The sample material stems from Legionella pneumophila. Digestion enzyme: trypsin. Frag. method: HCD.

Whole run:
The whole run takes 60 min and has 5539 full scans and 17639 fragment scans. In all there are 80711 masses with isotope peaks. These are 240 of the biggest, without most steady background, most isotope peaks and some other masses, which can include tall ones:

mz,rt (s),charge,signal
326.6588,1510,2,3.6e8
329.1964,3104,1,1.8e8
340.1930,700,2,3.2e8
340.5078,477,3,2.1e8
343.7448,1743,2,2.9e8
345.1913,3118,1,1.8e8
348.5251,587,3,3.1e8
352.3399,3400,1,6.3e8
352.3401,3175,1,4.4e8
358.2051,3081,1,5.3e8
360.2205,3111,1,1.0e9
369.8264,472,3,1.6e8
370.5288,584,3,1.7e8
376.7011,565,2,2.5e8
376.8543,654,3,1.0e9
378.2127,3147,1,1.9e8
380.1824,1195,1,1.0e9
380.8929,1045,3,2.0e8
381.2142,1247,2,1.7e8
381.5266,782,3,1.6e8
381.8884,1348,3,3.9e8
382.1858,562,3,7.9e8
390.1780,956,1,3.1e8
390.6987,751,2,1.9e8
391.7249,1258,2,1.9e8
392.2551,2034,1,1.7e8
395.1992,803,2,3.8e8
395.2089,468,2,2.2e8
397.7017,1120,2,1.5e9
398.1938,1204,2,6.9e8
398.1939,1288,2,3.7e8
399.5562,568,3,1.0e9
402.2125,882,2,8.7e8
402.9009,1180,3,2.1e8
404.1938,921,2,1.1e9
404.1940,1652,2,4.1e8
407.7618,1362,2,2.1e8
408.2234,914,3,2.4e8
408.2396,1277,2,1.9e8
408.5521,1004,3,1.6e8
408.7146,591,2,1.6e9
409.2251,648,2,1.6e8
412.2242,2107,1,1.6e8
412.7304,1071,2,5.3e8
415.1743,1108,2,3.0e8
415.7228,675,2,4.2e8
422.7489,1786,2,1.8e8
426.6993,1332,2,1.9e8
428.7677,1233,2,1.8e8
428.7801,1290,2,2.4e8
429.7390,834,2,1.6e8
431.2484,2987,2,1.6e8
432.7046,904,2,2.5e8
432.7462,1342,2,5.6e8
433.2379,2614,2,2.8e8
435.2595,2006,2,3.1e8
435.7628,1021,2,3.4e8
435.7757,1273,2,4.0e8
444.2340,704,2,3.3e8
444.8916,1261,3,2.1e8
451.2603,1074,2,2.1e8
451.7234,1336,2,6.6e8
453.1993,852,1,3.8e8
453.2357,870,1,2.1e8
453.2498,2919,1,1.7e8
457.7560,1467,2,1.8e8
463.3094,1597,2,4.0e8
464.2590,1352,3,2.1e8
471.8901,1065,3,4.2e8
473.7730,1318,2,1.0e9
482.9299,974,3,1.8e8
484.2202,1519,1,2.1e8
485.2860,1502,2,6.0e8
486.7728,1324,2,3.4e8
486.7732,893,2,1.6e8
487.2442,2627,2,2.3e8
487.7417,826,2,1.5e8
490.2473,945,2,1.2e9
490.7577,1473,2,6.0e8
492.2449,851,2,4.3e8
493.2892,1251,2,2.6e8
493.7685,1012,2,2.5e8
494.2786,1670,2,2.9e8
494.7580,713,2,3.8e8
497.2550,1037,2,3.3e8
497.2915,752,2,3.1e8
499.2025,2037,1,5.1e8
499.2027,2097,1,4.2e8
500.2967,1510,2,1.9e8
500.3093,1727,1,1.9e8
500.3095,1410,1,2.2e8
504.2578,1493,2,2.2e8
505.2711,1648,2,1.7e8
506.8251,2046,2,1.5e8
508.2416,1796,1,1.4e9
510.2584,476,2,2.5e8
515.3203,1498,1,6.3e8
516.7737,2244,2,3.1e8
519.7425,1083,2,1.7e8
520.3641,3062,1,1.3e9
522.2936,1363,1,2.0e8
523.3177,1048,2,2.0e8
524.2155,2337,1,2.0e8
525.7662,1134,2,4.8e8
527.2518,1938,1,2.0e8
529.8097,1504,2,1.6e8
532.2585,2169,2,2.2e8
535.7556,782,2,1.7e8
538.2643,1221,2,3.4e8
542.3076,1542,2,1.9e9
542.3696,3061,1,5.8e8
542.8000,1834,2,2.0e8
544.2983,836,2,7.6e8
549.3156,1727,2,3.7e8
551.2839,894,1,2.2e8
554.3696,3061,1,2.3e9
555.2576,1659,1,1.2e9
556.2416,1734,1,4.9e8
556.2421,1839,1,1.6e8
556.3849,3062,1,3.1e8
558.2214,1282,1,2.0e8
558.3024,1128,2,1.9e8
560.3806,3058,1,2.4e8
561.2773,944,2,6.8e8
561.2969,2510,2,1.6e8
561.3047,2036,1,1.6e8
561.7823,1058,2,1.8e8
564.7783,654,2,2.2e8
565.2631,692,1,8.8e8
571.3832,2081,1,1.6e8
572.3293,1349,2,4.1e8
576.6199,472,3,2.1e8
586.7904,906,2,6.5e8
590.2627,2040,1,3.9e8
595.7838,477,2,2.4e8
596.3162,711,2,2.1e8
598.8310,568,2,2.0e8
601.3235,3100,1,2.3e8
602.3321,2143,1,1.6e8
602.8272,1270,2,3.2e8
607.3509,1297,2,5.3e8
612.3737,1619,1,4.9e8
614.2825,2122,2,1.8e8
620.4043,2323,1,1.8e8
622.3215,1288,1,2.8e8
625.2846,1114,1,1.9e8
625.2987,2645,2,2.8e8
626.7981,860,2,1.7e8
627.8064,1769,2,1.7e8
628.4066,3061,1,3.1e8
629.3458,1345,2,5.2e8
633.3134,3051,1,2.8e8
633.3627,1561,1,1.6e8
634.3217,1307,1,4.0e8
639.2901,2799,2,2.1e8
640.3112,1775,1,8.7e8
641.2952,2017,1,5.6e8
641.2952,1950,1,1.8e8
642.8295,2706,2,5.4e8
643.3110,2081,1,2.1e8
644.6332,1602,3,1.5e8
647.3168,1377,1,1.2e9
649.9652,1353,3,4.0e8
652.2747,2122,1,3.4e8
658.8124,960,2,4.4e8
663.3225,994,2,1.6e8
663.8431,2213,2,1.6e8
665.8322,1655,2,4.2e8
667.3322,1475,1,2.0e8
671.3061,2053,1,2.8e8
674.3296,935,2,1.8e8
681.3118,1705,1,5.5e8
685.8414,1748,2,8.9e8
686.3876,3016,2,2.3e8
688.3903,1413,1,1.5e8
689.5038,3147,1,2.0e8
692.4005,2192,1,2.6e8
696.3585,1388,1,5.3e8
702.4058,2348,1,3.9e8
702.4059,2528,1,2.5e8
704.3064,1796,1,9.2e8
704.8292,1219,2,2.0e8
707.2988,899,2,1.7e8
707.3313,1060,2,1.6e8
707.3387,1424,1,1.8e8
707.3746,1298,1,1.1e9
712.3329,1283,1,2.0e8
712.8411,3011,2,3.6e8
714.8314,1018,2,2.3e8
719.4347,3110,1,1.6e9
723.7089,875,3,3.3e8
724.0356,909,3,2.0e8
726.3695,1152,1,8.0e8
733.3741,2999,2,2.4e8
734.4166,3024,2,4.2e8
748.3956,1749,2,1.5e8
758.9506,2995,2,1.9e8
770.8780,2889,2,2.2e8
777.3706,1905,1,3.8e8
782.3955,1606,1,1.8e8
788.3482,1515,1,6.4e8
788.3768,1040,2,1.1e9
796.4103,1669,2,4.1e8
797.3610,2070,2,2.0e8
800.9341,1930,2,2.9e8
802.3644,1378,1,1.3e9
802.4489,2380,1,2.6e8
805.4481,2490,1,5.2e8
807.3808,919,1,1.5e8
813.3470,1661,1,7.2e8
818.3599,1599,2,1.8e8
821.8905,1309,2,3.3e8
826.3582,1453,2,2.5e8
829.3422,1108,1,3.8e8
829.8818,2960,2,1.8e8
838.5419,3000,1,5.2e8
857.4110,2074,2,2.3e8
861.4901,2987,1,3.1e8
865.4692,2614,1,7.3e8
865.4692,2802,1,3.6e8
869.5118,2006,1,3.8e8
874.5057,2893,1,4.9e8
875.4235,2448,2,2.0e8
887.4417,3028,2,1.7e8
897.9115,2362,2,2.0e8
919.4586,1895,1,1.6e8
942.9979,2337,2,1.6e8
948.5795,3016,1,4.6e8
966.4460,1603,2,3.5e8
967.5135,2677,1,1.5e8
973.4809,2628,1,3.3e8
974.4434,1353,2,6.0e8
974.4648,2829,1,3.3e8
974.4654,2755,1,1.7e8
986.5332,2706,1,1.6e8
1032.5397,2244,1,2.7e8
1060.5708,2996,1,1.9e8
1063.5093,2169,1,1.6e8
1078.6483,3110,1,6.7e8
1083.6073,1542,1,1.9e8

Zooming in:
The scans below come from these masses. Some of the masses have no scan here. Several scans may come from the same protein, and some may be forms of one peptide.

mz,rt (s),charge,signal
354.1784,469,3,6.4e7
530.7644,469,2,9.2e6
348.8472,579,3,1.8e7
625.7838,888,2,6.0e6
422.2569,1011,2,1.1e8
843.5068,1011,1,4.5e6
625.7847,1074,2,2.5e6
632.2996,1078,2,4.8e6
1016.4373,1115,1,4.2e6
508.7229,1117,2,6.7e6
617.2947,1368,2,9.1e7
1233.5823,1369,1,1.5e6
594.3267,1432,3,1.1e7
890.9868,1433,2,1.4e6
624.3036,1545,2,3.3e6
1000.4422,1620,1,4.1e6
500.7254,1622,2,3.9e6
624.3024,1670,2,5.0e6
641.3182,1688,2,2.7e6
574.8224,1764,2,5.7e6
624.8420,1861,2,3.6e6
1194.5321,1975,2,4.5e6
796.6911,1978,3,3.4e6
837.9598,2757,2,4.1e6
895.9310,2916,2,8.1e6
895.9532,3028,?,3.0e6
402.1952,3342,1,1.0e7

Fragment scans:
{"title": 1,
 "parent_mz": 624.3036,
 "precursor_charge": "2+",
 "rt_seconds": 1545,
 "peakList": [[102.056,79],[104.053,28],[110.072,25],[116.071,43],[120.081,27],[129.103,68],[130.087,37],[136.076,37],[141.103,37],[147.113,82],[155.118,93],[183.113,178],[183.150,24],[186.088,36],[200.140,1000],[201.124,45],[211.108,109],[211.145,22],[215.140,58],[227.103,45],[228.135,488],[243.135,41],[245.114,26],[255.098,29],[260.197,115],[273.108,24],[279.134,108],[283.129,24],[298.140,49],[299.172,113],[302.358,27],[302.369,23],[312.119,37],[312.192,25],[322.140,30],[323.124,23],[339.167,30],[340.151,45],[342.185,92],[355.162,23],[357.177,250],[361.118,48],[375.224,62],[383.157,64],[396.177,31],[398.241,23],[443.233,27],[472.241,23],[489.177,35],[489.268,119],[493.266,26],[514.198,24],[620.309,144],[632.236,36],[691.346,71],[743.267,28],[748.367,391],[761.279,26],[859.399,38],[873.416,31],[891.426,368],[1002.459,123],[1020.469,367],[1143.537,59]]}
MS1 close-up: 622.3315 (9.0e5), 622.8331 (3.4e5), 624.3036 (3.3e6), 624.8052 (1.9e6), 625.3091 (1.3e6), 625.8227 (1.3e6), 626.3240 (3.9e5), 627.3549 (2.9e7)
Identified fragments:
- 102.056: Imm-E
- 104.053: Imm-M
- 129.103: y1-18
- 130.087: y1-17
- 147.113: y1
- 200.140: a2
- 211.108: b2-17
- 215.140: int(LE-28)
- 228.135: b2
- 243.135: int(LE)
- 245.114: int(EE[Methyl]-28)
- 255.098: int(EE[Methyl]-18)
- 260.197: y2
- 273.108: int(EE[Methyl])
- 339.167: b3-18
- 340.151: b3-17
- 357.177: b3
- 361.118: int(MND)
- 375.224: y3
- 472.241: y4-17
- 489.268: y4
- 620.309: y5
- 691.346: y6
- 748.367: y7
- 873.416: y8-18
- 891.426: y8
- 1002.459: y9-18
- 1020.469: y9
Ranking:
1. NLEE[Methyl]GAMNDLK (90%)
Protein: Cytochrome c type biogenesis protein CycH (JBK99_10270, A0A128KZU2)

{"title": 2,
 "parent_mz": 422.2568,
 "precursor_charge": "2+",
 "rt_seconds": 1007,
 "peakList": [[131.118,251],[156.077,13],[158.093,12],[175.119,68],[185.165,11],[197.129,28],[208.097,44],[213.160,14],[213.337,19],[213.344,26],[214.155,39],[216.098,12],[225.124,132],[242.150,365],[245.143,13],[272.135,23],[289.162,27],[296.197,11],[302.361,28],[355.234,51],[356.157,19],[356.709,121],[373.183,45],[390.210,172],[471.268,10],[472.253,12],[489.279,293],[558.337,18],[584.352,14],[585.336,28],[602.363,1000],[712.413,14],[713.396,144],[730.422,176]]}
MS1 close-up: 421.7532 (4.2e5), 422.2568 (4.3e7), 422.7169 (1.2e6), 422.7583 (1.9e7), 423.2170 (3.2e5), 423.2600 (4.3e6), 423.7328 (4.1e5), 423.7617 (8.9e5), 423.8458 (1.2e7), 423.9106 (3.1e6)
Identified fragments:
- 158.093: y1-17
- 175.119: y1
- 185.165: int(LV-28)
- 213.160: int(LV)
- 214.155: a2
- 216.098: int(TN)
- 225.124: b2-17
- 242.150: b2
- 245.143: y4^2
- 272.135: y2-17
- 289.162: y2
- 355.234: b3
- 356.709: y6-18^2
- 373.183: y3-17
- 390.210: y3
- 471.268: y4-18
- 472.253: y4-17
- 489.279: y4
- 584.352: y5-18
- 585.336: y5-17
- 602.363: y5
- 712.413: y6-18
- 713.396: y6-17
- 730.422: y6
Ranking:
1. IQLVTNR (99%)
Protein: Cytochrome c type biogenesis protein CycH (JBK99_10270, A0A128KZU2)

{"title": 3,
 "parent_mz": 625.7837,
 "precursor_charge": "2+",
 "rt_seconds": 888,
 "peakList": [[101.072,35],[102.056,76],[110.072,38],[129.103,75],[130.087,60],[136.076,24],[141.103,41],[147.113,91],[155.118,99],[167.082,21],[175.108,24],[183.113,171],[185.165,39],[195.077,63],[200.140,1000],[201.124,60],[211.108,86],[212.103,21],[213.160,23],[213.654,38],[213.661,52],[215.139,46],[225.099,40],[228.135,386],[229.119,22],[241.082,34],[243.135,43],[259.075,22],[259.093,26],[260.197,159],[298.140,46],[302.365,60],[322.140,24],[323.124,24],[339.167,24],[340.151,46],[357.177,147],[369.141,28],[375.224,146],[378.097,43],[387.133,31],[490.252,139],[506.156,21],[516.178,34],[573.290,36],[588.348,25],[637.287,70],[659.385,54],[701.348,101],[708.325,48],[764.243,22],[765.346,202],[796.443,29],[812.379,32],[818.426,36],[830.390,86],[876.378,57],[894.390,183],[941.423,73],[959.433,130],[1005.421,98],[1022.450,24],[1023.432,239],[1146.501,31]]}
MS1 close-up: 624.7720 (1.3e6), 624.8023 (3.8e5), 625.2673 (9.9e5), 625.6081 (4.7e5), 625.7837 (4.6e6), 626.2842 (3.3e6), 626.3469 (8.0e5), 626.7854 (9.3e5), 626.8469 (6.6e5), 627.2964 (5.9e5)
Against scan 1, the neutral mass is about 2.96 Da heavier. Shared peaks include that scan's b2, b3, y1, y2 and y3. Shifted by that mass: that scan's y8 to 894.390, y9 to 1023.432.
Identified fragments:
- 102.056: Imm-E
- 129.103: y1-18
- 130.087: y1-17
- 147.113: y1
- 200.140: a2
- 201.124: int(DL-28)
- 211.108: b2-17
- 215.139: int(LE-28)
- 228.135: b2
- 229.119: int(DL)
- 241.082: int(EE-18)
- 243.135: int(LE)
- 259.093: int(EE)
- 260.197: y2
- 339.167: b3-18
- 340.151: b3-17
- 357.177: b3
- 375.224: y3
- 378.097: int(M[Oxidation]N[Deamidated]D)
- 490.252: y4
- 573.290: y5-64
- 637.287: y5
- 701.348: y7-64
- 708.325: y6
- 765.346: y7
- 830.390: y8-64
- 876.378: y8-18
- 894.390: y8
- 959.433: y9-64
- 1005.421: y9-18
- 1023.432: y9
Ranking:
1. NLEEGAM[Oxidation]N[Deamidated]DLK (99%)
Protein: Cytochrome c type biogenesis protein CycH (JBK99_10270, A0A128KZU2)

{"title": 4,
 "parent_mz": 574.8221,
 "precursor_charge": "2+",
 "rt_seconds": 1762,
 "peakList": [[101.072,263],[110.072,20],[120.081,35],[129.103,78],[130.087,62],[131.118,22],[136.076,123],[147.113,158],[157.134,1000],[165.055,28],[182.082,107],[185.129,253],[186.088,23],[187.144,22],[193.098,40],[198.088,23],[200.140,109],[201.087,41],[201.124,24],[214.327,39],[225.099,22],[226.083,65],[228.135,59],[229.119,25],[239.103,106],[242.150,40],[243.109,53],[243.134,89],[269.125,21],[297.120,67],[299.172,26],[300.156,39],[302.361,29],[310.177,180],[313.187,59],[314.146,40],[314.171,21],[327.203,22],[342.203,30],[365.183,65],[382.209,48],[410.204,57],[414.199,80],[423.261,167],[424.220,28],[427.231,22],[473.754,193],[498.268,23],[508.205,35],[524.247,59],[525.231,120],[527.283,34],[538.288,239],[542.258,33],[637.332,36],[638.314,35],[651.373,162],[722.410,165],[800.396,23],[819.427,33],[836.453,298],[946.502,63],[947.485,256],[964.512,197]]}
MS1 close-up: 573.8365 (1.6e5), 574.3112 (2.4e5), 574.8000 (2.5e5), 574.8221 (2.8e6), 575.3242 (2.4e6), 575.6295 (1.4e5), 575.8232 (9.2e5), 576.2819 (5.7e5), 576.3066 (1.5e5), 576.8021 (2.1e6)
Identified fragments:
- 101.072: Imm-Q
- 129.103: y1-18
- 130.087: y1-17
- 136.076: Imm-Y
- 147.113: y1
- 157.134: a2
- 185.129: b2
- 186.088: int(NA)
- 201.124: int(LD-28)
- 229.119: int(LD)
- 242.150: int(IQ)
- 243.109: int(QN)
- 299.172: int(NAL)
- 300.156: int(ALD)
- 310.177: y2
- 313.187: b3
- 314.146: int(QNA)
- 342.203: int(LDL)
- 410.204: b4-17
- 414.199: int(NALD)
- 423.261: y3
- 427.231: b4
- 473.754: y8-18^2
- 498.268: b5
- 538.288: y4
- 651.373: y5
- 722.410: y6
- 819.427: y7-17
- 836.453: y7
- 946.502: y8-18
- 947.485: y8-17
- 964.512: y8
Ranking:
1. AIQNALDLYK (99%)
Protein: Type II secretion system core protein G (gspG, A0AAN5Q898)

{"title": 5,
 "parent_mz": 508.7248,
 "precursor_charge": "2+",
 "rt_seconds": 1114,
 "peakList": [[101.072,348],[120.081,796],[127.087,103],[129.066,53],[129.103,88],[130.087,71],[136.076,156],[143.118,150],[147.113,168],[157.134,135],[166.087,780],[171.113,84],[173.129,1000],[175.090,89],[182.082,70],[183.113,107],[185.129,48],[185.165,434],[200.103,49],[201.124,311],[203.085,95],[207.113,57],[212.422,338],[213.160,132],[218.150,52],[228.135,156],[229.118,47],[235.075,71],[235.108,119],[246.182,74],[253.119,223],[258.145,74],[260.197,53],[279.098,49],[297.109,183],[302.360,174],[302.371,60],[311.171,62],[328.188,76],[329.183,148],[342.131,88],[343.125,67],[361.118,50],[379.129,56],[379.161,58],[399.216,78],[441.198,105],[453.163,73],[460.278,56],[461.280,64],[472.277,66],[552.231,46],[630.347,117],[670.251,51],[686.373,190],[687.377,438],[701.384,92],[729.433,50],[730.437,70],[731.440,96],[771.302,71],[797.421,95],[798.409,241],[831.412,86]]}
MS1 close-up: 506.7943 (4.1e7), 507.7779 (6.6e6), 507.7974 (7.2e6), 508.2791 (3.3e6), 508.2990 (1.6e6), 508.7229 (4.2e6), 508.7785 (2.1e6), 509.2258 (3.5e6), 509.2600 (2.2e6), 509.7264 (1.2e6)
Identified fragments:
- 101.072: a2
- 120.081: Imm-F
- 129.066: b2
- 166.087: y1
- 228.135: b3
- 235.108: y2-18
- 253.119: y2
- 258.145: int(GVT)
- 311.171: b4-18
- 329.183: b4
- 379.129: int(GSM[Oxidation]S)
- 379.161: y4-18
- 670.251: y7-18
- 771.302: y8-18
Ranking:
1. AGVTGSM[Oxidation]SGSF (99%)
Protein: Cytochrome c type biogenesis protein CycH (JBK99_10270, A0A128KZU2)

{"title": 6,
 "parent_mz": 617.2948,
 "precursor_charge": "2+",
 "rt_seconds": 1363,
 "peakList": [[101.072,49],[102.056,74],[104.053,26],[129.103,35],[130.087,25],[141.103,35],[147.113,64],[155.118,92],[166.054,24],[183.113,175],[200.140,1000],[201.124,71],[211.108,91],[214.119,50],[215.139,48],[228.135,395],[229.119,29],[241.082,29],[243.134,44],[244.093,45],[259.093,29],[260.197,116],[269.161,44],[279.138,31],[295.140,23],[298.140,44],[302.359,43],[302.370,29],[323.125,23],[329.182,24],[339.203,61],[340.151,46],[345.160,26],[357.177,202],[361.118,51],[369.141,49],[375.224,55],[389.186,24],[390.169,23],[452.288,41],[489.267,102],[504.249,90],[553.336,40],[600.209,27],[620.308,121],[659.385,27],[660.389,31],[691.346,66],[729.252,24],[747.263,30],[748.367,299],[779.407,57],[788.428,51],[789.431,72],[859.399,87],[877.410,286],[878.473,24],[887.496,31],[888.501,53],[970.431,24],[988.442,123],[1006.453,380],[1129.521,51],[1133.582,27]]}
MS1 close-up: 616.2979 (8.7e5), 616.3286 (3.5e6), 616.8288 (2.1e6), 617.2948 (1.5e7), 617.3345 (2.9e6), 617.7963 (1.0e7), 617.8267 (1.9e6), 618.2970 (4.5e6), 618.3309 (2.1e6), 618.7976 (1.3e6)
Against scan 1, the neutral mass is about 14.02 Da lighter. The peaks in common include that scan's b3, y1, y2, y3, y4, y5, y6 and y7. Shifted by that mass: that scan's y8 to 877.410, y9 to 1006.453.
Identified fragments:
- 102.056: Imm-E
- 104.053: Imm-M
- 129.103: y1-18
- 130.087: y1-17
- 147.113: y1
- 200.140: a2
- 201.124: int(DL-28)
- 211.108: b2-17
- 215.139: int(LE-28)
- 228.135: b2
- 229.119: int(DL)
- 241.082: int(EE-18)
- 243.134: int(LE)
- 259.093: int(EE)
- 260.197: y2
- 329.182: a3
- 340.151: b3-17
- 357.177: b3
- 361.118: int(MND)
- 375.224: y3
- 489.267: y4
- 620.308: y5
- 691.346: y6
- 748.367: y7
- 859.399: y8-18
- 877.410: y8
- 988.442: y9-18
- 1006.453: y9
Ranking:
1. NLEEGAMNDLK (99%)
Protein: Cytochrome c type biogenesis protein CycH (JBK99_10270, A0A128KZU2)

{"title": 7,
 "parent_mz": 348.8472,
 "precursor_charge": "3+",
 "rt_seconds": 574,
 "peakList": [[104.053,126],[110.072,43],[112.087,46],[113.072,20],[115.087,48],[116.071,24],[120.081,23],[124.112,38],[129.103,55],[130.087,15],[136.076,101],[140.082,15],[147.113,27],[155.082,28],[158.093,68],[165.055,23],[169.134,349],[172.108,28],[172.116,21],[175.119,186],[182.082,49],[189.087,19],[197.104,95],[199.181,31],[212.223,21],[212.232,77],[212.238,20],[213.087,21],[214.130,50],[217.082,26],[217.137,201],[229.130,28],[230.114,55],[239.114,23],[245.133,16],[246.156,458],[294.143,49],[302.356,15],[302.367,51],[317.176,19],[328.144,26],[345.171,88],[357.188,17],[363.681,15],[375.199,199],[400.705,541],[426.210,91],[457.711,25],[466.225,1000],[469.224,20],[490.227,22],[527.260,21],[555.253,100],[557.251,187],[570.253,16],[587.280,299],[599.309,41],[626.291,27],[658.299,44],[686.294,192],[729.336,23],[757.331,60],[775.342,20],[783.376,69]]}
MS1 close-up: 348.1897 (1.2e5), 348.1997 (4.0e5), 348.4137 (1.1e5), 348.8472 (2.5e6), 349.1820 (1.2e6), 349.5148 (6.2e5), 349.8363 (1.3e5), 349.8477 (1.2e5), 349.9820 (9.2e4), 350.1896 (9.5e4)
Identified fragments:
- 104.053: Imm-M
- 112.087: Imm-R-17
- 158.093: y1-17
- 175.119: y1
- 213.087: int(PD)
- 214.130: int(GR)
- 217.137: a2
- 229.130: y2-17
- 245.133: b2
- 246.156: y2
- 294.143: y5^2
- 345.171: int(MGR)
- 357.188: y3-18
- 363.681: y6-17^2
- 375.199: y3
- 400.705: y7^2
- 426.210: int(GRPD)
- 457.711: y8-17^2
- 466.225: y8^2
- 490.227: y4
- 570.253: y5-17
- 587.280: y5
- 783.376: y7-17
Ranking:
1. IMGRPDEAR (99%)
Protein: Type II secretion system core protein G (gspG, A0AAN5Q898)

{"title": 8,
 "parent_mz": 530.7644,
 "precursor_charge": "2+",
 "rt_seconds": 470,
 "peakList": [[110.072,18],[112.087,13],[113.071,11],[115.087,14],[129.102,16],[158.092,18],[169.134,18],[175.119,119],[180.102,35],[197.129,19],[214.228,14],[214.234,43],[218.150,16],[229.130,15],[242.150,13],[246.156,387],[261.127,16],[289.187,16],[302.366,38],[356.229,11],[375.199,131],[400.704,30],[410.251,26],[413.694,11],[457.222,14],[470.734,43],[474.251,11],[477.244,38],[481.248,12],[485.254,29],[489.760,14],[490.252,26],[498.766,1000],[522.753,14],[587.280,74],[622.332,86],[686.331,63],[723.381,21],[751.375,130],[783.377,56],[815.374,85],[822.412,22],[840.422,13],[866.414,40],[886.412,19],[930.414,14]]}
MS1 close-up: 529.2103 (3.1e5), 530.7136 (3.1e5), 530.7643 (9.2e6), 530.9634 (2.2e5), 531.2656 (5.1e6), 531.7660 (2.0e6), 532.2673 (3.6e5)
Relative to scan 7, the neutral mass is about 15.99 Da heavier. Shared peaks include scan 7's y1, y2, y3, y5 and y7^2. Moved by the same mass: that scan's b2 to 261.127.
Identified fragments:
- 112.087: Imm-R-17
- 158.092: y1-17
- 175.119: y1
- 197.129: b2-64
- 229.130: y2-17
- 246.156: y2
- 261.127: b2
- 375.199: y3
- 400.704: y7^2
- 410.251: b4-64
- 457.222: b4-17
- 474.251: b4
- 498.766: precursor-64^2
- 587.280: y5
- 622.332: b6-64
- 686.331: b6
- 751.375: b7-64
- 783.377: y7-17
- 815.374: b7
- 822.412: b8-64
- 886.412: b8
- 930.414: y8-17
Ranking:
1. IM[Oxidation]GRPDEAR (99%)
Protein: Type II secretion system core protein G (gspG, A0AAN5Q898)

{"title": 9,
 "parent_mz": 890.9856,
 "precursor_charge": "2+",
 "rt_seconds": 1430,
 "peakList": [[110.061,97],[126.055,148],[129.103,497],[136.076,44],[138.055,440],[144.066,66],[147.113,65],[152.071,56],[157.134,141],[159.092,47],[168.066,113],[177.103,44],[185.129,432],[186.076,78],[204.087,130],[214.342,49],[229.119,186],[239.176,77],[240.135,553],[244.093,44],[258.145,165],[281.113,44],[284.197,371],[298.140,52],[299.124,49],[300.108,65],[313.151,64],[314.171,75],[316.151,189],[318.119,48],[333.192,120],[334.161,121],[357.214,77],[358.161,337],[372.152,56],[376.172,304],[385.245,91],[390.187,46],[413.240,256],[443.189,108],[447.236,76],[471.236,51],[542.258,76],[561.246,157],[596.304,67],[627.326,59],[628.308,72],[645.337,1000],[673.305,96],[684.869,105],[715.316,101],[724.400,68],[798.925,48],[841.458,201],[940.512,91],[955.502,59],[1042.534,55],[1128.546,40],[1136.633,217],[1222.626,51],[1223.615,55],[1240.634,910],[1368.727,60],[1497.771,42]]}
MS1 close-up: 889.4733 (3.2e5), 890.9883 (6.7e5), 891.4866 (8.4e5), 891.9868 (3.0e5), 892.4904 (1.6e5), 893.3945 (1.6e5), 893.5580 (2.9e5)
Identified fragments:
- 129.103: y1-18
- 147.113: y1
- 157.134: a2
- 159.092: Imm-W
- 185.129: b2
- 229.119: int(VE)
- 240.135: int(EK-18)
- 258.145: int(EK)
- 284.197: b3
- 313.151: int(PTN)
- 333.192: y2
- 357.214: int(VEK)
- 385.245: a4
- 413.240: b4
- 447.236: y3
- 596.304: int(PTSNPV)
- 627.326: y5-18
- 628.308: y5-17
- 645.337: y5
- 684.869: y12^2
- 798.925: y14^2
- 841.458: y7
- 940.512: b9
- 955.502: y8
- 1042.534: y9
- 1136.633: b11
- 1222.626: y11-18
- 1223.615: y11-17
- 1240.634: y11
- 1368.727: y12
- 1497.771: y13
Ranking:
1. ALVEKPTSNPVPTNWK (99%)
Protein: Type II secretion system core protein G (gspG, A0AAN5Q898)

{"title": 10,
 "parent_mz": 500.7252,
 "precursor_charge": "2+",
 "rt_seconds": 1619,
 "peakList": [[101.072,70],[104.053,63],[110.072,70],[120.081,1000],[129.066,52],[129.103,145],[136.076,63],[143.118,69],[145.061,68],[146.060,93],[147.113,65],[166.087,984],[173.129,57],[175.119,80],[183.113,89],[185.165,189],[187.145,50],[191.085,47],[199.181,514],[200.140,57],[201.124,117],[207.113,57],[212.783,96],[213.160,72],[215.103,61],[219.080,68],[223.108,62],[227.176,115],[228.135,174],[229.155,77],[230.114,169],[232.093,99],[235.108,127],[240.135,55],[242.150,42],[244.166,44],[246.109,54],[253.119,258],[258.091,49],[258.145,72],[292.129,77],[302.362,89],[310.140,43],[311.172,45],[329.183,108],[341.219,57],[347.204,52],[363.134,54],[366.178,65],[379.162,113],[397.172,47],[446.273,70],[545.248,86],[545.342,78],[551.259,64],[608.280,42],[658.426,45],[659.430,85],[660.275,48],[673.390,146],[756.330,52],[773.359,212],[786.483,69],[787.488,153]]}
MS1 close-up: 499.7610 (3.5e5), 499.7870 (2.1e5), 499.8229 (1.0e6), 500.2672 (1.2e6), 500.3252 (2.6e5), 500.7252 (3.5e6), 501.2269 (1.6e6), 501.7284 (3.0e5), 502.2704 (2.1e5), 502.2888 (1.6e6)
Against scan 5, this peptide measures about 16.00 Da lighter. The peaks in common include that scan's b2, b3, b4, y1 and y2.
Identified fragments:
- 101.072: a2
- 104.053: Imm-M
- 120.081: Imm-F
- 129.066: b2
- 145.061: int(GS)
- 166.087: y1
- 173.129: int(VT-28)
- 183.113: int(VT-18)
- 191.085: int(SM-28)
- 200.140: a3
- 201.124: int(VT)
- 219.080: int(SM)
- 228.135: b3
- 232.093: int(SGS)
- 235.108: y2-18
- 240.135: int(GVT-18)
- 246.109: int(TGS)
- 253.119: y2
- 258.145: int(GVT)
- 292.129: y3-18
- 310.140: y3
- 311.172: b4-18
- 329.183: b4
- 363.134: int(GSMS)
- 379.162: y4-18
- 397.172: y4
Ranking:
1. AGVTGSMSGSF (99%)
Protein: Cytochrome c type biogenesis protein CycH (JBK99_10270, A0A128KZU2)

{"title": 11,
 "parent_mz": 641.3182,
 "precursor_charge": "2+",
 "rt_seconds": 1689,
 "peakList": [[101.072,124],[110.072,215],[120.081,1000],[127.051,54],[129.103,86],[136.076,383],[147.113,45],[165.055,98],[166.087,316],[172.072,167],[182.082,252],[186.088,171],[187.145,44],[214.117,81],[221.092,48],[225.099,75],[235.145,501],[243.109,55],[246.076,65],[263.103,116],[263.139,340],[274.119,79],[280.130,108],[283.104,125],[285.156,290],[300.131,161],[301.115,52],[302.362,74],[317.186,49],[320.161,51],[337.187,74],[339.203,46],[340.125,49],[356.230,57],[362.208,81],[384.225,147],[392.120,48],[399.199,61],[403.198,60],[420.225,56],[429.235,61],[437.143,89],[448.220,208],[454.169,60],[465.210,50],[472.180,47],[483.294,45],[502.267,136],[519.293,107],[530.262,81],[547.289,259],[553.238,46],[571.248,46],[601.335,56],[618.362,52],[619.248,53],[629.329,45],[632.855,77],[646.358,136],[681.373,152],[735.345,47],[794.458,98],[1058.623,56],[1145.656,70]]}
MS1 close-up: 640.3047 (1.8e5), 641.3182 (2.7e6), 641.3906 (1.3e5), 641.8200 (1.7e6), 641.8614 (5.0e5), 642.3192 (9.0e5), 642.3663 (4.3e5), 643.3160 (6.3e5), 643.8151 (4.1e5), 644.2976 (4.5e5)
Identified fragments:
- 101.072: Imm-Q
- 120.081: Imm-F
- 136.076: Imm-Y
- 166.087: y1
- 172.072: int(GN)
- 186.088: int(GQ)
- 235.145: a2
- 243.109: int(NQ)
- 263.103: y2-17
- 263.139: b2
- 280.130: y2
- 285.156: int(VGQ)
- 300.131: int(GNQ)
- 320.161: b3
- 384.225: int(VGQV)
- 399.199: int(VGNQ)
- 420.225: a4
- 448.220: b4
- 465.210: y4
- 519.293: a5
- 530.262: b5-17
- 547.289: b5
- 618.362: a6
- 619.248: y6-17
- 629.329: b6-17
- 646.358: b6
- 735.345: y7
Ranking:
1. YVGQVVGNQGNF (99%)
Protein: Cytochrome c type biogenesis protein CycH (JBK99_10270, A0A128KZU2)

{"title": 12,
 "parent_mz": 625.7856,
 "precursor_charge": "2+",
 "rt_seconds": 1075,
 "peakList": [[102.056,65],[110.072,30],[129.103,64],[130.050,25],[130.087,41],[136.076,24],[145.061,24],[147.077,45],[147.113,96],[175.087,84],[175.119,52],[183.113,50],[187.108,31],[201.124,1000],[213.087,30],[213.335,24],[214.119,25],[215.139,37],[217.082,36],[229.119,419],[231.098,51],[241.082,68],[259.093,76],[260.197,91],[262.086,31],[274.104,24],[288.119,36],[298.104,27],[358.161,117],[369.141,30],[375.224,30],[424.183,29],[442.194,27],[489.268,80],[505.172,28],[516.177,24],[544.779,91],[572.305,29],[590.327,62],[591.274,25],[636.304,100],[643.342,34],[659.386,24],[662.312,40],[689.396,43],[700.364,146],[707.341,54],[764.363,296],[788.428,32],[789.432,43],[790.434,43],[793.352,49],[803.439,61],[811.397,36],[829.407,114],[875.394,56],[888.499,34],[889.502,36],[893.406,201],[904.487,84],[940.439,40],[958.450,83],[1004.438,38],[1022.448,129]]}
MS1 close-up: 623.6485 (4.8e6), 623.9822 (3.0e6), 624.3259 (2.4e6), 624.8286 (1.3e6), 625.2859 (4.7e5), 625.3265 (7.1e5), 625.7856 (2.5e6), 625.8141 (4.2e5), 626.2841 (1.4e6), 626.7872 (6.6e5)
The same precursor as scan 3, but 3 min later. A modification may sit on another residue here, which would move the fragments between the two sites. Shared peaks include that scan's y1, y2 and y3.
Identified fragments:
- 102.056: Imm-E
- 129.103: y1-18
- 130.087: y1-17
- 147.113: y1
- 201.124: a2
- 229.119: b2
- 231.098: int(EE-28)
- 241.082: int(EE-18)
- 259.093: int(EE)
- 260.197: y2
- 262.086: int(M[Oxidation]N)
- 358.161: b3
- 375.224: y3
- 489.268: y4
- 572.305: y5-64
- 636.304: y5
- 643.342: y6-64
- 700.364: y7-64
- 707.341: y6
- 764.363: y7
- 829.407: y8-64
- 875.394: y8-18
- 893.406: y8
- 958.450: y9-64
- 1004.438: y9-18
- 1022.448: y9
Ranking:
1. N[Deamidated]LEEGAM[Oxidation]NDLK (98%)
Protein: Cytochrome c type biogenesis protein CycH (JBK99_10270, A0A128KZU2)

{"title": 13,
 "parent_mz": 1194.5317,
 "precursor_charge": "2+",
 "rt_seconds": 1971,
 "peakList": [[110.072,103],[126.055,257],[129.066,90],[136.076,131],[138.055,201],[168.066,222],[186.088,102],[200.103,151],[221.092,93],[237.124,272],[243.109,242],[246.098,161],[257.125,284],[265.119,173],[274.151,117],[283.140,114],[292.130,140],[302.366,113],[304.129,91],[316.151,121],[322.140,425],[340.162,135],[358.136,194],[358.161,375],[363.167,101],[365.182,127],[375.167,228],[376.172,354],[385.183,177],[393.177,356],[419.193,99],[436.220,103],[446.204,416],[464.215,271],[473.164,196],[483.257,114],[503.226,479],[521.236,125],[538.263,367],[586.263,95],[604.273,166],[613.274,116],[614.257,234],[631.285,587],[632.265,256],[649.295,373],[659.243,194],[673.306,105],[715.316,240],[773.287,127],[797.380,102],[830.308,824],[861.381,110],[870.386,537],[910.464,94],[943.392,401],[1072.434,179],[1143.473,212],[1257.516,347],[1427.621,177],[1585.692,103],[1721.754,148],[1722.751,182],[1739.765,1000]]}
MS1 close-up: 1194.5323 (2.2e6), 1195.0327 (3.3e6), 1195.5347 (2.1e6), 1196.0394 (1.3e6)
Identified fragments:
- 110.072: Imm-H
- 129.066: int(GA)
- 136.076: Imm-Y
- 186.088: int(GQ)
- 200.103: int(GAA)
- 221.092: int(YG)
- 237.124: a2
- 243.109: y2
- 257.125: int(AGQ)
- 265.119: b2
- 283.140: int(GQP)
- 292.130: int(YGA)
- 304.129: b3-18
- 322.140: b3
- 340.162: int(GQPG)
- 358.136: y3
- 363.167: int(YGAA)
- 365.182: a4
- 375.167: b4-18
- 393.177: b4
- 436.220: a5
- 446.204: b5-18
- 464.215: b5
- 473.164: y4
- 483.257: int(PGGTGI)
- 503.226: b6-18
- 521.236: b6
- 631.285: b7-18
- 632.265: b7-17
- 649.295: b7
- 659.243: y5
- 773.287: y6
- 830.308: y7
- 861.381: y17-18^2
- 870.386: y17^2
- 943.392: y8
- 1072.434: y9
- 1143.473: y10
- 1257.516: y11
- 1427.621: y13
- 1585.692: y15
- 1721.754: y17-18
- 1722.751: y17-17
- 1739.765: y17
Ranking:
1. TYGAAGQPGGTGINAEIGNWDDHS (99%)
Protein: Type II secretion system core protein G (gspG, A0AAN5Q898)

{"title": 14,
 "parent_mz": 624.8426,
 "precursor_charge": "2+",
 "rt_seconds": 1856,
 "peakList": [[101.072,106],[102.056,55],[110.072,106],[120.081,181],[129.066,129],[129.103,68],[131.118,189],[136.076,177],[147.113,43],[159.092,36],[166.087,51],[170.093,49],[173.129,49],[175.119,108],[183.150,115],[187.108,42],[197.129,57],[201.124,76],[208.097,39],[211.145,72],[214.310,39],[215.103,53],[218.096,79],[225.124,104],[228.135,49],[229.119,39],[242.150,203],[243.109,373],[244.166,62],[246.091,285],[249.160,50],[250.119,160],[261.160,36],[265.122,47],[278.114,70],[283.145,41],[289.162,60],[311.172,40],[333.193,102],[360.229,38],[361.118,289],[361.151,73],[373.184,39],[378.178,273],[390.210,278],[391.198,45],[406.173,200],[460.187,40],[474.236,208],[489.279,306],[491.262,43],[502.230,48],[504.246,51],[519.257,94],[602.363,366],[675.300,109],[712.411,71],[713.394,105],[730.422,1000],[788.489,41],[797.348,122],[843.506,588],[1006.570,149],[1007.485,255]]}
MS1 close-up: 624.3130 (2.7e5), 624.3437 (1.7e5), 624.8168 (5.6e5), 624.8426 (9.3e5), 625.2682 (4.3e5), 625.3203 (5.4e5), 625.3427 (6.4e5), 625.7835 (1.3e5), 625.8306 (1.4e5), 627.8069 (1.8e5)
Compared with scan 2, this peptide measures about 405.17 Da heavier. The peaks in common include scan 2's y1, y2, y3, y4, y5 and y6.
Identified fragments:
- 101.072: a2
- 129.066: b2
- 136.076: Imm-Y
- 173.129: int(VT-28)
- 175.119: y1
- 201.124: int(VT)
- 242.150: int(IQ)
- 243.109: b3
- 250.119: int(NY-28)
- 278.114: int(NY)
- 289.162: y2
- 373.184: y3-17
- 378.178: a4
- 390.210: y3
- 391.198: int(NYI)
- 406.173: b4
- 489.279: y4
- 491.262: a5
- 502.230: b5-17
- 519.257: b5
- 602.363: y5
- 712.411: y6-18
- 713.394: y6-17
- 730.422: y6
- 843.506: y7
- 1006.570: y8
Ranking:
1. GANYIQLVTNR (99%)
Protein: Cytochrome c type biogenesis protein CycH (JBK99_10270, A0A128KZU2)

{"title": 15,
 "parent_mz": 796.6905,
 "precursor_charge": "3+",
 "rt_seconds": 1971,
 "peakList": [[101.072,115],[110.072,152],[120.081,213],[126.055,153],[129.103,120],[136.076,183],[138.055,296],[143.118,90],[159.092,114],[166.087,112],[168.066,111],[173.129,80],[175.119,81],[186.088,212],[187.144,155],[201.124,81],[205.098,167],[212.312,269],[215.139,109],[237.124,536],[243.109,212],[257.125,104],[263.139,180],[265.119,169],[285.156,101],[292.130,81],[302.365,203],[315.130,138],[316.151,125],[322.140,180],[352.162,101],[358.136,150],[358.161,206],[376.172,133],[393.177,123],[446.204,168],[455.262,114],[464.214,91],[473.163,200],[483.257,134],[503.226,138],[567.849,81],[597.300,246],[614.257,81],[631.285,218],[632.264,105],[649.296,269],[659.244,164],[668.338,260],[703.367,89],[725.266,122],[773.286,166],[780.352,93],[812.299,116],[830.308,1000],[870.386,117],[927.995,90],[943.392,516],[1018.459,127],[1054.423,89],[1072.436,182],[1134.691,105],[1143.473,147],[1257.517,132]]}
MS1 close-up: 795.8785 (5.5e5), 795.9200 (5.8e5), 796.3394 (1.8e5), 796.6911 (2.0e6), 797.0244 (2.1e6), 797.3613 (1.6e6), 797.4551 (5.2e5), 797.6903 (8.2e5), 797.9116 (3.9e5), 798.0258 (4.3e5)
The same neutral mass as scan 13, in a different charge state and at about the same time. Shared peaks include that scan's y5, y6, y7, y8, y9, y10, y11 and y17^2.
Identified fragments:
- 101.072: Imm-Q
- 110.072: Imm-H
- 136.076: Imm-Y
- 159.092: Imm-W
- 186.088: int(GQ)
- 237.124: a2
- 243.109: y2
- 257.125: int(AGQ)
- 265.119: b2
- 285.156: int(GIN)
- 292.130: int(YGA)
- 315.130: int(NAE)
- 322.140: b3
- 358.136: y3
- 393.177: b4
- 446.204: b5-18
- 464.214: b5
- 473.163: y4
- 483.257: int(PGGTGI)
- 503.226: b6-18
- 631.285: b7-18
- 632.264: b7-17
- 649.296: b7
- 659.244: y5
- 773.286: y6
- 812.299: y7-18
- 830.308: y7
- 870.386: y17^2
- 943.392: y8
- 1018.459: b12
- 1054.423: y9-18
- 1072.436: y9
- 1143.473: y10
- 1257.517: y11
Ranking:
1. TYGAAGQPGGTGINAEIGNWDDHS (99%)
Protein: Type II secretion system core protein G (gspG, A0AAN5Q898)

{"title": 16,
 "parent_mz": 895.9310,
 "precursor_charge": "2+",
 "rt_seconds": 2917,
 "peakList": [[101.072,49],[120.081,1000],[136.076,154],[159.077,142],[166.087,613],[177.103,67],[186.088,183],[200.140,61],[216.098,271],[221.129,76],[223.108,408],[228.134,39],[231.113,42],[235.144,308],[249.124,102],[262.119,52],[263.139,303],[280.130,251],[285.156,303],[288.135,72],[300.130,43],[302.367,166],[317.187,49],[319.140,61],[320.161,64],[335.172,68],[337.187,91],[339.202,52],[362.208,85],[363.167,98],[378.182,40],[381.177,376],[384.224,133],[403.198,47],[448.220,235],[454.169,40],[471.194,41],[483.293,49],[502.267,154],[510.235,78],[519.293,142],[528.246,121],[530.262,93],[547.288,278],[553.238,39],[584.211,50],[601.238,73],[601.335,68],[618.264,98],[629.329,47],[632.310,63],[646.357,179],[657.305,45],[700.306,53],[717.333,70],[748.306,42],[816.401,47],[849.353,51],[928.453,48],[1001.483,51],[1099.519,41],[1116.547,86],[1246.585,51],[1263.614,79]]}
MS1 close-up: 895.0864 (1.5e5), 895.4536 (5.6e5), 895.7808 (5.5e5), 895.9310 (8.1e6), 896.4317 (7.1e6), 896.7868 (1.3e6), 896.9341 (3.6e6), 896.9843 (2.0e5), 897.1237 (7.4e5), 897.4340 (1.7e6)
Compared with scan 11, the neutral mass is about 509.23 Da heavier. The peaks in common include that scan's b2, b3, b4, b5, b6 and y1.
Identified fragments:
- 101.072: Imm-Q
- 120.081: Imm-F
- 136.076: Imm-Y
- 159.077: int(TG)
- 166.087: y1
- 186.088: int(GQ)
- 200.140: int(QV-28)
- 216.098: int(TGG)
- 221.129: int(FT-28)
- 223.108: y2
- 228.134: int(QV)
- 231.113: int(FT-18)
- 235.144: a2
- 249.124: int(FT)
- 262.119: y3-18
- 263.139: b2
- 280.130: y3
- 285.156: int(VGQ)
- 300.130: int(GNQ)
- 319.140: int(GNF)
- 320.161: b3
- 363.167: y4-18
- 381.177: y4
- 384.224: int(VGQV)
- 448.220: b4
- 510.235: y5-18
- 519.293: a5
- 528.246: y5
- 530.262: b5-17
- 547.288: b5
- 629.329: b6-17
- 646.357: b6
- 657.305: y6-18
- 928.453: b9-17
- 1099.519: b11-17
- 1116.547: b11
- 1246.585: b12-17
- 1263.614: b12
Ranking:
1. YVGQVVGNQGNFFTGGF (99%)
Protein: Cytochrome c type biogenesis protein CycH (JBK99_10270, A0A128KZU2)

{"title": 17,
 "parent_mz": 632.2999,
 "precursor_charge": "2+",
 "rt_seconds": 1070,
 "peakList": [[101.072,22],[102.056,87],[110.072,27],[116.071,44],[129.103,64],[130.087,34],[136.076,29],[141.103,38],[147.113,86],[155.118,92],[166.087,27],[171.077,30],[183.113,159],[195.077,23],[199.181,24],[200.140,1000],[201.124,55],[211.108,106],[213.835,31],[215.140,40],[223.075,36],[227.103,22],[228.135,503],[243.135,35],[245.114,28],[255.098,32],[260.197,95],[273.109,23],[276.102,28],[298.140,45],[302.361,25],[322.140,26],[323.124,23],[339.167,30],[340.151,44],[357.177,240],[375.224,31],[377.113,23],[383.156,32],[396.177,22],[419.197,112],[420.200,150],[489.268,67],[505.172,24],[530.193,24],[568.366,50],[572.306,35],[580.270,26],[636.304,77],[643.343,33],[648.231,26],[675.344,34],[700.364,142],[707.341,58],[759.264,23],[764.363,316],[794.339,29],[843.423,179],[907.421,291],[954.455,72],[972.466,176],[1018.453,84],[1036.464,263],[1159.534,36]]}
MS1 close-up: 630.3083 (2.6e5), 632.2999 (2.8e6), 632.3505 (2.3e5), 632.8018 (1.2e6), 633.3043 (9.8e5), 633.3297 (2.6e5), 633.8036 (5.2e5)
Compared with scan 1, this peptide measures about 15.99 Da heavier. The peaks in common include scan 1's b2, b3, y1, y2, y3 and y4. Shifted by that mass: that scan's y5 to 636.304, y6 to 707.341, y7 to 764.363, y8 to 907.421, y9 to 1036.464.
Identified fragments:
- 102.056: Imm-E
- 129.103: y1-18
- 130.087: y1-17
- 147.113: y1
- 200.140: a2
- 211.108: b2-17
- 215.140: int(LE-28)
- 228.135: b2
- 243.135: int(LE)
- 245.114: int(EE[Methyl]-28)
- 255.098: int(EE[Methyl]-18)
- 260.197: y2
- 273.109: int(EE[Methyl])
- 276.102: int(GAM[Oxidation])
- 339.167: b3-18
- 340.151: b3-17
- 357.177: b3
- 375.224: y3
- 377.113: int(M[Oxidation]ND)
- 489.268: y4
- 572.306: y5-64
- 636.304: y5
- 643.343: y6-64
- 700.364: y7-64
- 707.341: y6
- 764.363: y7
- 843.423: y8-64
- 907.421: y8
- 972.466: y9-64
- 1018.453: y9-18
- 1036.464: y9
Ranking:
1. NLEE[Methyl]GAM[Oxidation]NDLK (90%)
Protein: Cytochrome c type biogenesis protein CycH (JBK99_10270, A0A128KZU2)

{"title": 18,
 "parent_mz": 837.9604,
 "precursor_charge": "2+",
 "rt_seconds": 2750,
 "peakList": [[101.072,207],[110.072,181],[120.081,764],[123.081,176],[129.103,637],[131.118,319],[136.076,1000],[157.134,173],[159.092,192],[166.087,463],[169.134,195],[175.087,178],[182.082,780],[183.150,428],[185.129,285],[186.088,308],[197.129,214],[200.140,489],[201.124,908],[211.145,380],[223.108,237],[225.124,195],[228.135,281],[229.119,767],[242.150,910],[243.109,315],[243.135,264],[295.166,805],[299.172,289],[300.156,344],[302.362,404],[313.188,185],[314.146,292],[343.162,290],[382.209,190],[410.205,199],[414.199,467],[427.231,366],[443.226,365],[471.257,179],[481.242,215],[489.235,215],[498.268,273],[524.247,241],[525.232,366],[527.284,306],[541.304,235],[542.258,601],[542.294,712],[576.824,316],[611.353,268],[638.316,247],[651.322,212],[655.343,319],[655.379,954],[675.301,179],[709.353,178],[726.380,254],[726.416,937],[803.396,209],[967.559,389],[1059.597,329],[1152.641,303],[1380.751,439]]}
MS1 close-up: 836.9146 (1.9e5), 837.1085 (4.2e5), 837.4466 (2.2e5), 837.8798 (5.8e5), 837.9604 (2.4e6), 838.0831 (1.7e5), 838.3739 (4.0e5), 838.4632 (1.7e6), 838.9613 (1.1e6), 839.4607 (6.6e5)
Identified fragments:
- 101.072: Imm-Q
- 136.076: Imm-Y
- 182.082: y1
- 200.140: b2
- 295.166: y2
- 299.172: int(NAL)
- 300.156: int(ALD)
- 313.188: int(AIQ)
- 314.146: int(QNA)
- 343.162: int(QDV)
- 414.199: int(NALD)
- 427.231: int(AIQN)
- 443.226: b4
- 471.257: int(KQDV)
- 541.304: b10^2
- 542.294: b5
- 576.824: b11^2
- 655.379: b6
- 726.416: b7
- 967.559: b9
- 1152.641: b11
- 1380.751: b13
Ranking:
1. AKQDVLAIQNALDLY (99%)
Protein: Type II secretion system core protein G (gspG, A0AAN5Q898)

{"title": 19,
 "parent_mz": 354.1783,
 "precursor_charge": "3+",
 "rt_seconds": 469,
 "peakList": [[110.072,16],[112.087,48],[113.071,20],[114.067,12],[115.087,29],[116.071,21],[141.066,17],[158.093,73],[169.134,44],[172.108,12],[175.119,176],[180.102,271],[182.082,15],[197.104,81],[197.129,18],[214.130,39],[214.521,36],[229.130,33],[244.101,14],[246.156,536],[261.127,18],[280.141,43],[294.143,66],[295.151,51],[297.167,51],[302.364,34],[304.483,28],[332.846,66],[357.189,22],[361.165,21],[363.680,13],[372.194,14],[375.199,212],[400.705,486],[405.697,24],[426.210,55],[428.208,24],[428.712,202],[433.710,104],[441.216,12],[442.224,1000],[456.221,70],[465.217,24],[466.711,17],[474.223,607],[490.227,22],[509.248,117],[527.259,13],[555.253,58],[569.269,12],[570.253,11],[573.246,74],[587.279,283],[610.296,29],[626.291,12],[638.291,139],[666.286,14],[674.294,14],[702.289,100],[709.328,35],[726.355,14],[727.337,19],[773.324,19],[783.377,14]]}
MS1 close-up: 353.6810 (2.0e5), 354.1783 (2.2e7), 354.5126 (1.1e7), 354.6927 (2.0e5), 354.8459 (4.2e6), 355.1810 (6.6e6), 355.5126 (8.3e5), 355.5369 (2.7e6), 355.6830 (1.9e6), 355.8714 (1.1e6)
Same neutral mass as scan 8, in a different charge state and at about the same time. The peaks in common include scan 8's b2, y1, y2, y3, y5 and y7^2.
Identified fragments:
- 112.087: Imm-R-17
- 158.093: y1-17
- 175.119: y1
- 197.129: b2-64
- 214.130: int(GR)
- 229.130: y2-17
- 246.156: y2
- 261.127: b2
- 294.143: y5^2
- 332.846: precursor-64^3
- 357.189: y3-18
- 361.165: int(M[Oxidation]GR)
- 363.680: y6-17^2
- 372.194: y6^2
- 375.199: y3
- 400.705: y7^2
- 426.210: int(GRPD)
- 442.224: y8-64^2
- 465.217: y8-18^2
- 474.223: y8^2
- 490.227: y4
- 569.269: y5-18
- 570.253: y5-17
- 587.279: y5
- 726.355: y6-17
- 783.377: y7-17
Ranking:
1. IM[Oxidation]GRPDEAR (99%)
Protein: Type II secretion system core protein G (gspG, A0AAN5Q898)

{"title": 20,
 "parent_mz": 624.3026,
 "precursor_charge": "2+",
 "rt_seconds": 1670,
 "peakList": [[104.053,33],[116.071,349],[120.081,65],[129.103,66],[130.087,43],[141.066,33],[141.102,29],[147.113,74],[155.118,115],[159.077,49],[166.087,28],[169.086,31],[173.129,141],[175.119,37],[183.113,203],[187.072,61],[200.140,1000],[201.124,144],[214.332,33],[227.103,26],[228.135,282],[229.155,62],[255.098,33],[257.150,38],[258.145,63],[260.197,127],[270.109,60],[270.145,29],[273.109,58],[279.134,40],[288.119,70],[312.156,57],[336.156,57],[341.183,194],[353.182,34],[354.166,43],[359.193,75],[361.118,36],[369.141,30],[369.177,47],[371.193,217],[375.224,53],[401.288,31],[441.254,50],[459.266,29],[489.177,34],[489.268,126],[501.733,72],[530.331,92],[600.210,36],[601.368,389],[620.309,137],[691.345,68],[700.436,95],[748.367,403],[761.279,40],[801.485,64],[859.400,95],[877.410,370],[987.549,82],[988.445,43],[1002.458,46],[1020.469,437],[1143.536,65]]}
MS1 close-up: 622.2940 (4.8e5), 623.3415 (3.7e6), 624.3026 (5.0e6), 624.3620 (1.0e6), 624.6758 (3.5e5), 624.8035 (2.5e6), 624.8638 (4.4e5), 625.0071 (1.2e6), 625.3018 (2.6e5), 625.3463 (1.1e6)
Same precursor as scan 1, but 2 min later. A modification may sit on another residue here, which would move the fragments between the two sites. Recurring here: that scan's y1, y2, y3, y4, y5, y6, y7 and y9.
Identified fragments:
- 104.053: Imm-M
- 129.103: y1-18
- 130.087: y1-17
- 147.113: y1
- 159.077: int(EG-28)
- 187.072: int(EG)
- 200.140: a2
- 228.135: b2
- 229.155: int(LE[Methyl]-28)
- 255.098: int(E[Methyl]E-18)
- 257.150: int(LE[Methyl])
- 260.197: y2
- 273.109: int(E[Methyl]E)
- 353.182: b3-18
- 354.166: b3-17
- 361.118: int(MND)
- 371.193: b3
- 375.224: y3
- 489.268: y4
- 501.733: y9-18^2
- 620.309: y5
- 691.345: y6
- 748.367: y7
- 859.400: y8-18
- 877.410: y8
- 1002.458: y9-18
- 1020.469: y9
Ranking:
1. NLE[Methyl]EGAMNDLK (90%)
Protein: Cytochrome c type biogenesis protein CycH (JBK99_10270, A0A128KZU2)

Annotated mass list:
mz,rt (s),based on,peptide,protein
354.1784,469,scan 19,IM[Oxidation]GRPDEAR,gspG
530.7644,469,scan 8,IM[Oxidation]GRPDEAR,gspG
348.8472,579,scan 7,IMGRPDEAR,gspG
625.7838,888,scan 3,NLEEGAM[Oxidation]N[Deamidated]DLK,Cytochrome c type biogenesis protein CycH (A0A128KZU2)
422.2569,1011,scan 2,IQLVTNR,Cytochrome c type biogenesis protein CycH (A0A128KZU2)
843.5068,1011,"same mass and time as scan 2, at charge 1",IQLVTNR,Cytochrome c type biogenesis protein CycH (A0A128KZU2)
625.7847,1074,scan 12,N[Deamidated]LEEGAM[Oxidation]NDLK,Cytochrome c type biogenesis protein CycH (A0A128KZU2)
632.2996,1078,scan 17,NLEE[Methyl]GAM[Oxidation]NDLK,Cytochrome c type biogenesis protein CycH (A0A128KZU2)
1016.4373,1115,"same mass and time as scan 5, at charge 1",AGVTGSM[Oxidation]SGSF,Cytochrome c type biogenesis protein CycH (A0A128KZU2)
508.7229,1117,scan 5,AGVTGSM[Oxidation]SGSF,Cytochrome c type biogenesis protein CycH (A0A128KZU2)
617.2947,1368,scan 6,NLEEGAMNDLK,Cytochrome c type biogenesis protein CycH (A0A128KZU2)
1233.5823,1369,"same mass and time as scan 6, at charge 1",NLEEGAMNDLK,Cytochrome c type biogenesis protein CycH (A0A128KZU2)
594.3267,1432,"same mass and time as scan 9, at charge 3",ALVEKPTSNPVPTNWK,gspG
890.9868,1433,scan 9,ALVEKPTSNPVPTNWK,gspG
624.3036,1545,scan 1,NLEE[Methyl]GAMNDLK,Cytochrome c type biogenesis protein CycH (A0A128KZU2)
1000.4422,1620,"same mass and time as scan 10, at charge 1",AGVTGSMSGSF,Cytochrome c type biogenesis protein CycH (A0A128KZU2)
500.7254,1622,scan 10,AGVTGSMSGSF,Cytochrome c type biogenesis protein CycH (A0A128KZU2)
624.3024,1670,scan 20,NLE[Methyl]EGAMNDLK,Cytochrome c type biogenesis protein CycH (A0A128KZU2)
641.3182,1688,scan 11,YVGQVVGNQGNF,Cytochrome c type biogenesis protein CycH (A0A128KZU2)
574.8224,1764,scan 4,AIQNALDLYK,gspG
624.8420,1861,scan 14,GANYIQLVTNR,Cytochrome c type biogenesis protein CycH (A0A128KZU2)
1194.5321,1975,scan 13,TYGAAGQPGGTGINAEIGNWDDHS,gspG
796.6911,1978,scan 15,TYGAAGQPGGTGINAEIGNWDDHS,gspG
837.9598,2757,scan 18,AKQDVLAIQNALDLY,gspG
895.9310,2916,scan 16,YVGQVVGNQGNFFTGGF,Cytochrome c type biogenesis protein CycH (A0A128KZU2)
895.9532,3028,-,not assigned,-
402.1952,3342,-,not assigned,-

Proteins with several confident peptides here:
- Scans 1, 2, 3, 5, 6, 10, 11, 12, 14, 16, 17 and 20: 6 peptides of Cytochrome c type biogenesis protein CycH (JBK99_10270, A0A128KZU2). These scans cover residues 42-58, 63-73 and 80-101 of its 134 residues.
- Scans 4, 7, 8, 9, 13, 15, 18 and 19: 5 peptides of Type II secretion system core protein G (gspG, A0AAN5Q898). These scans cover residues 30-38, 42-57, 72-87 and 117-140 of its 140 residues.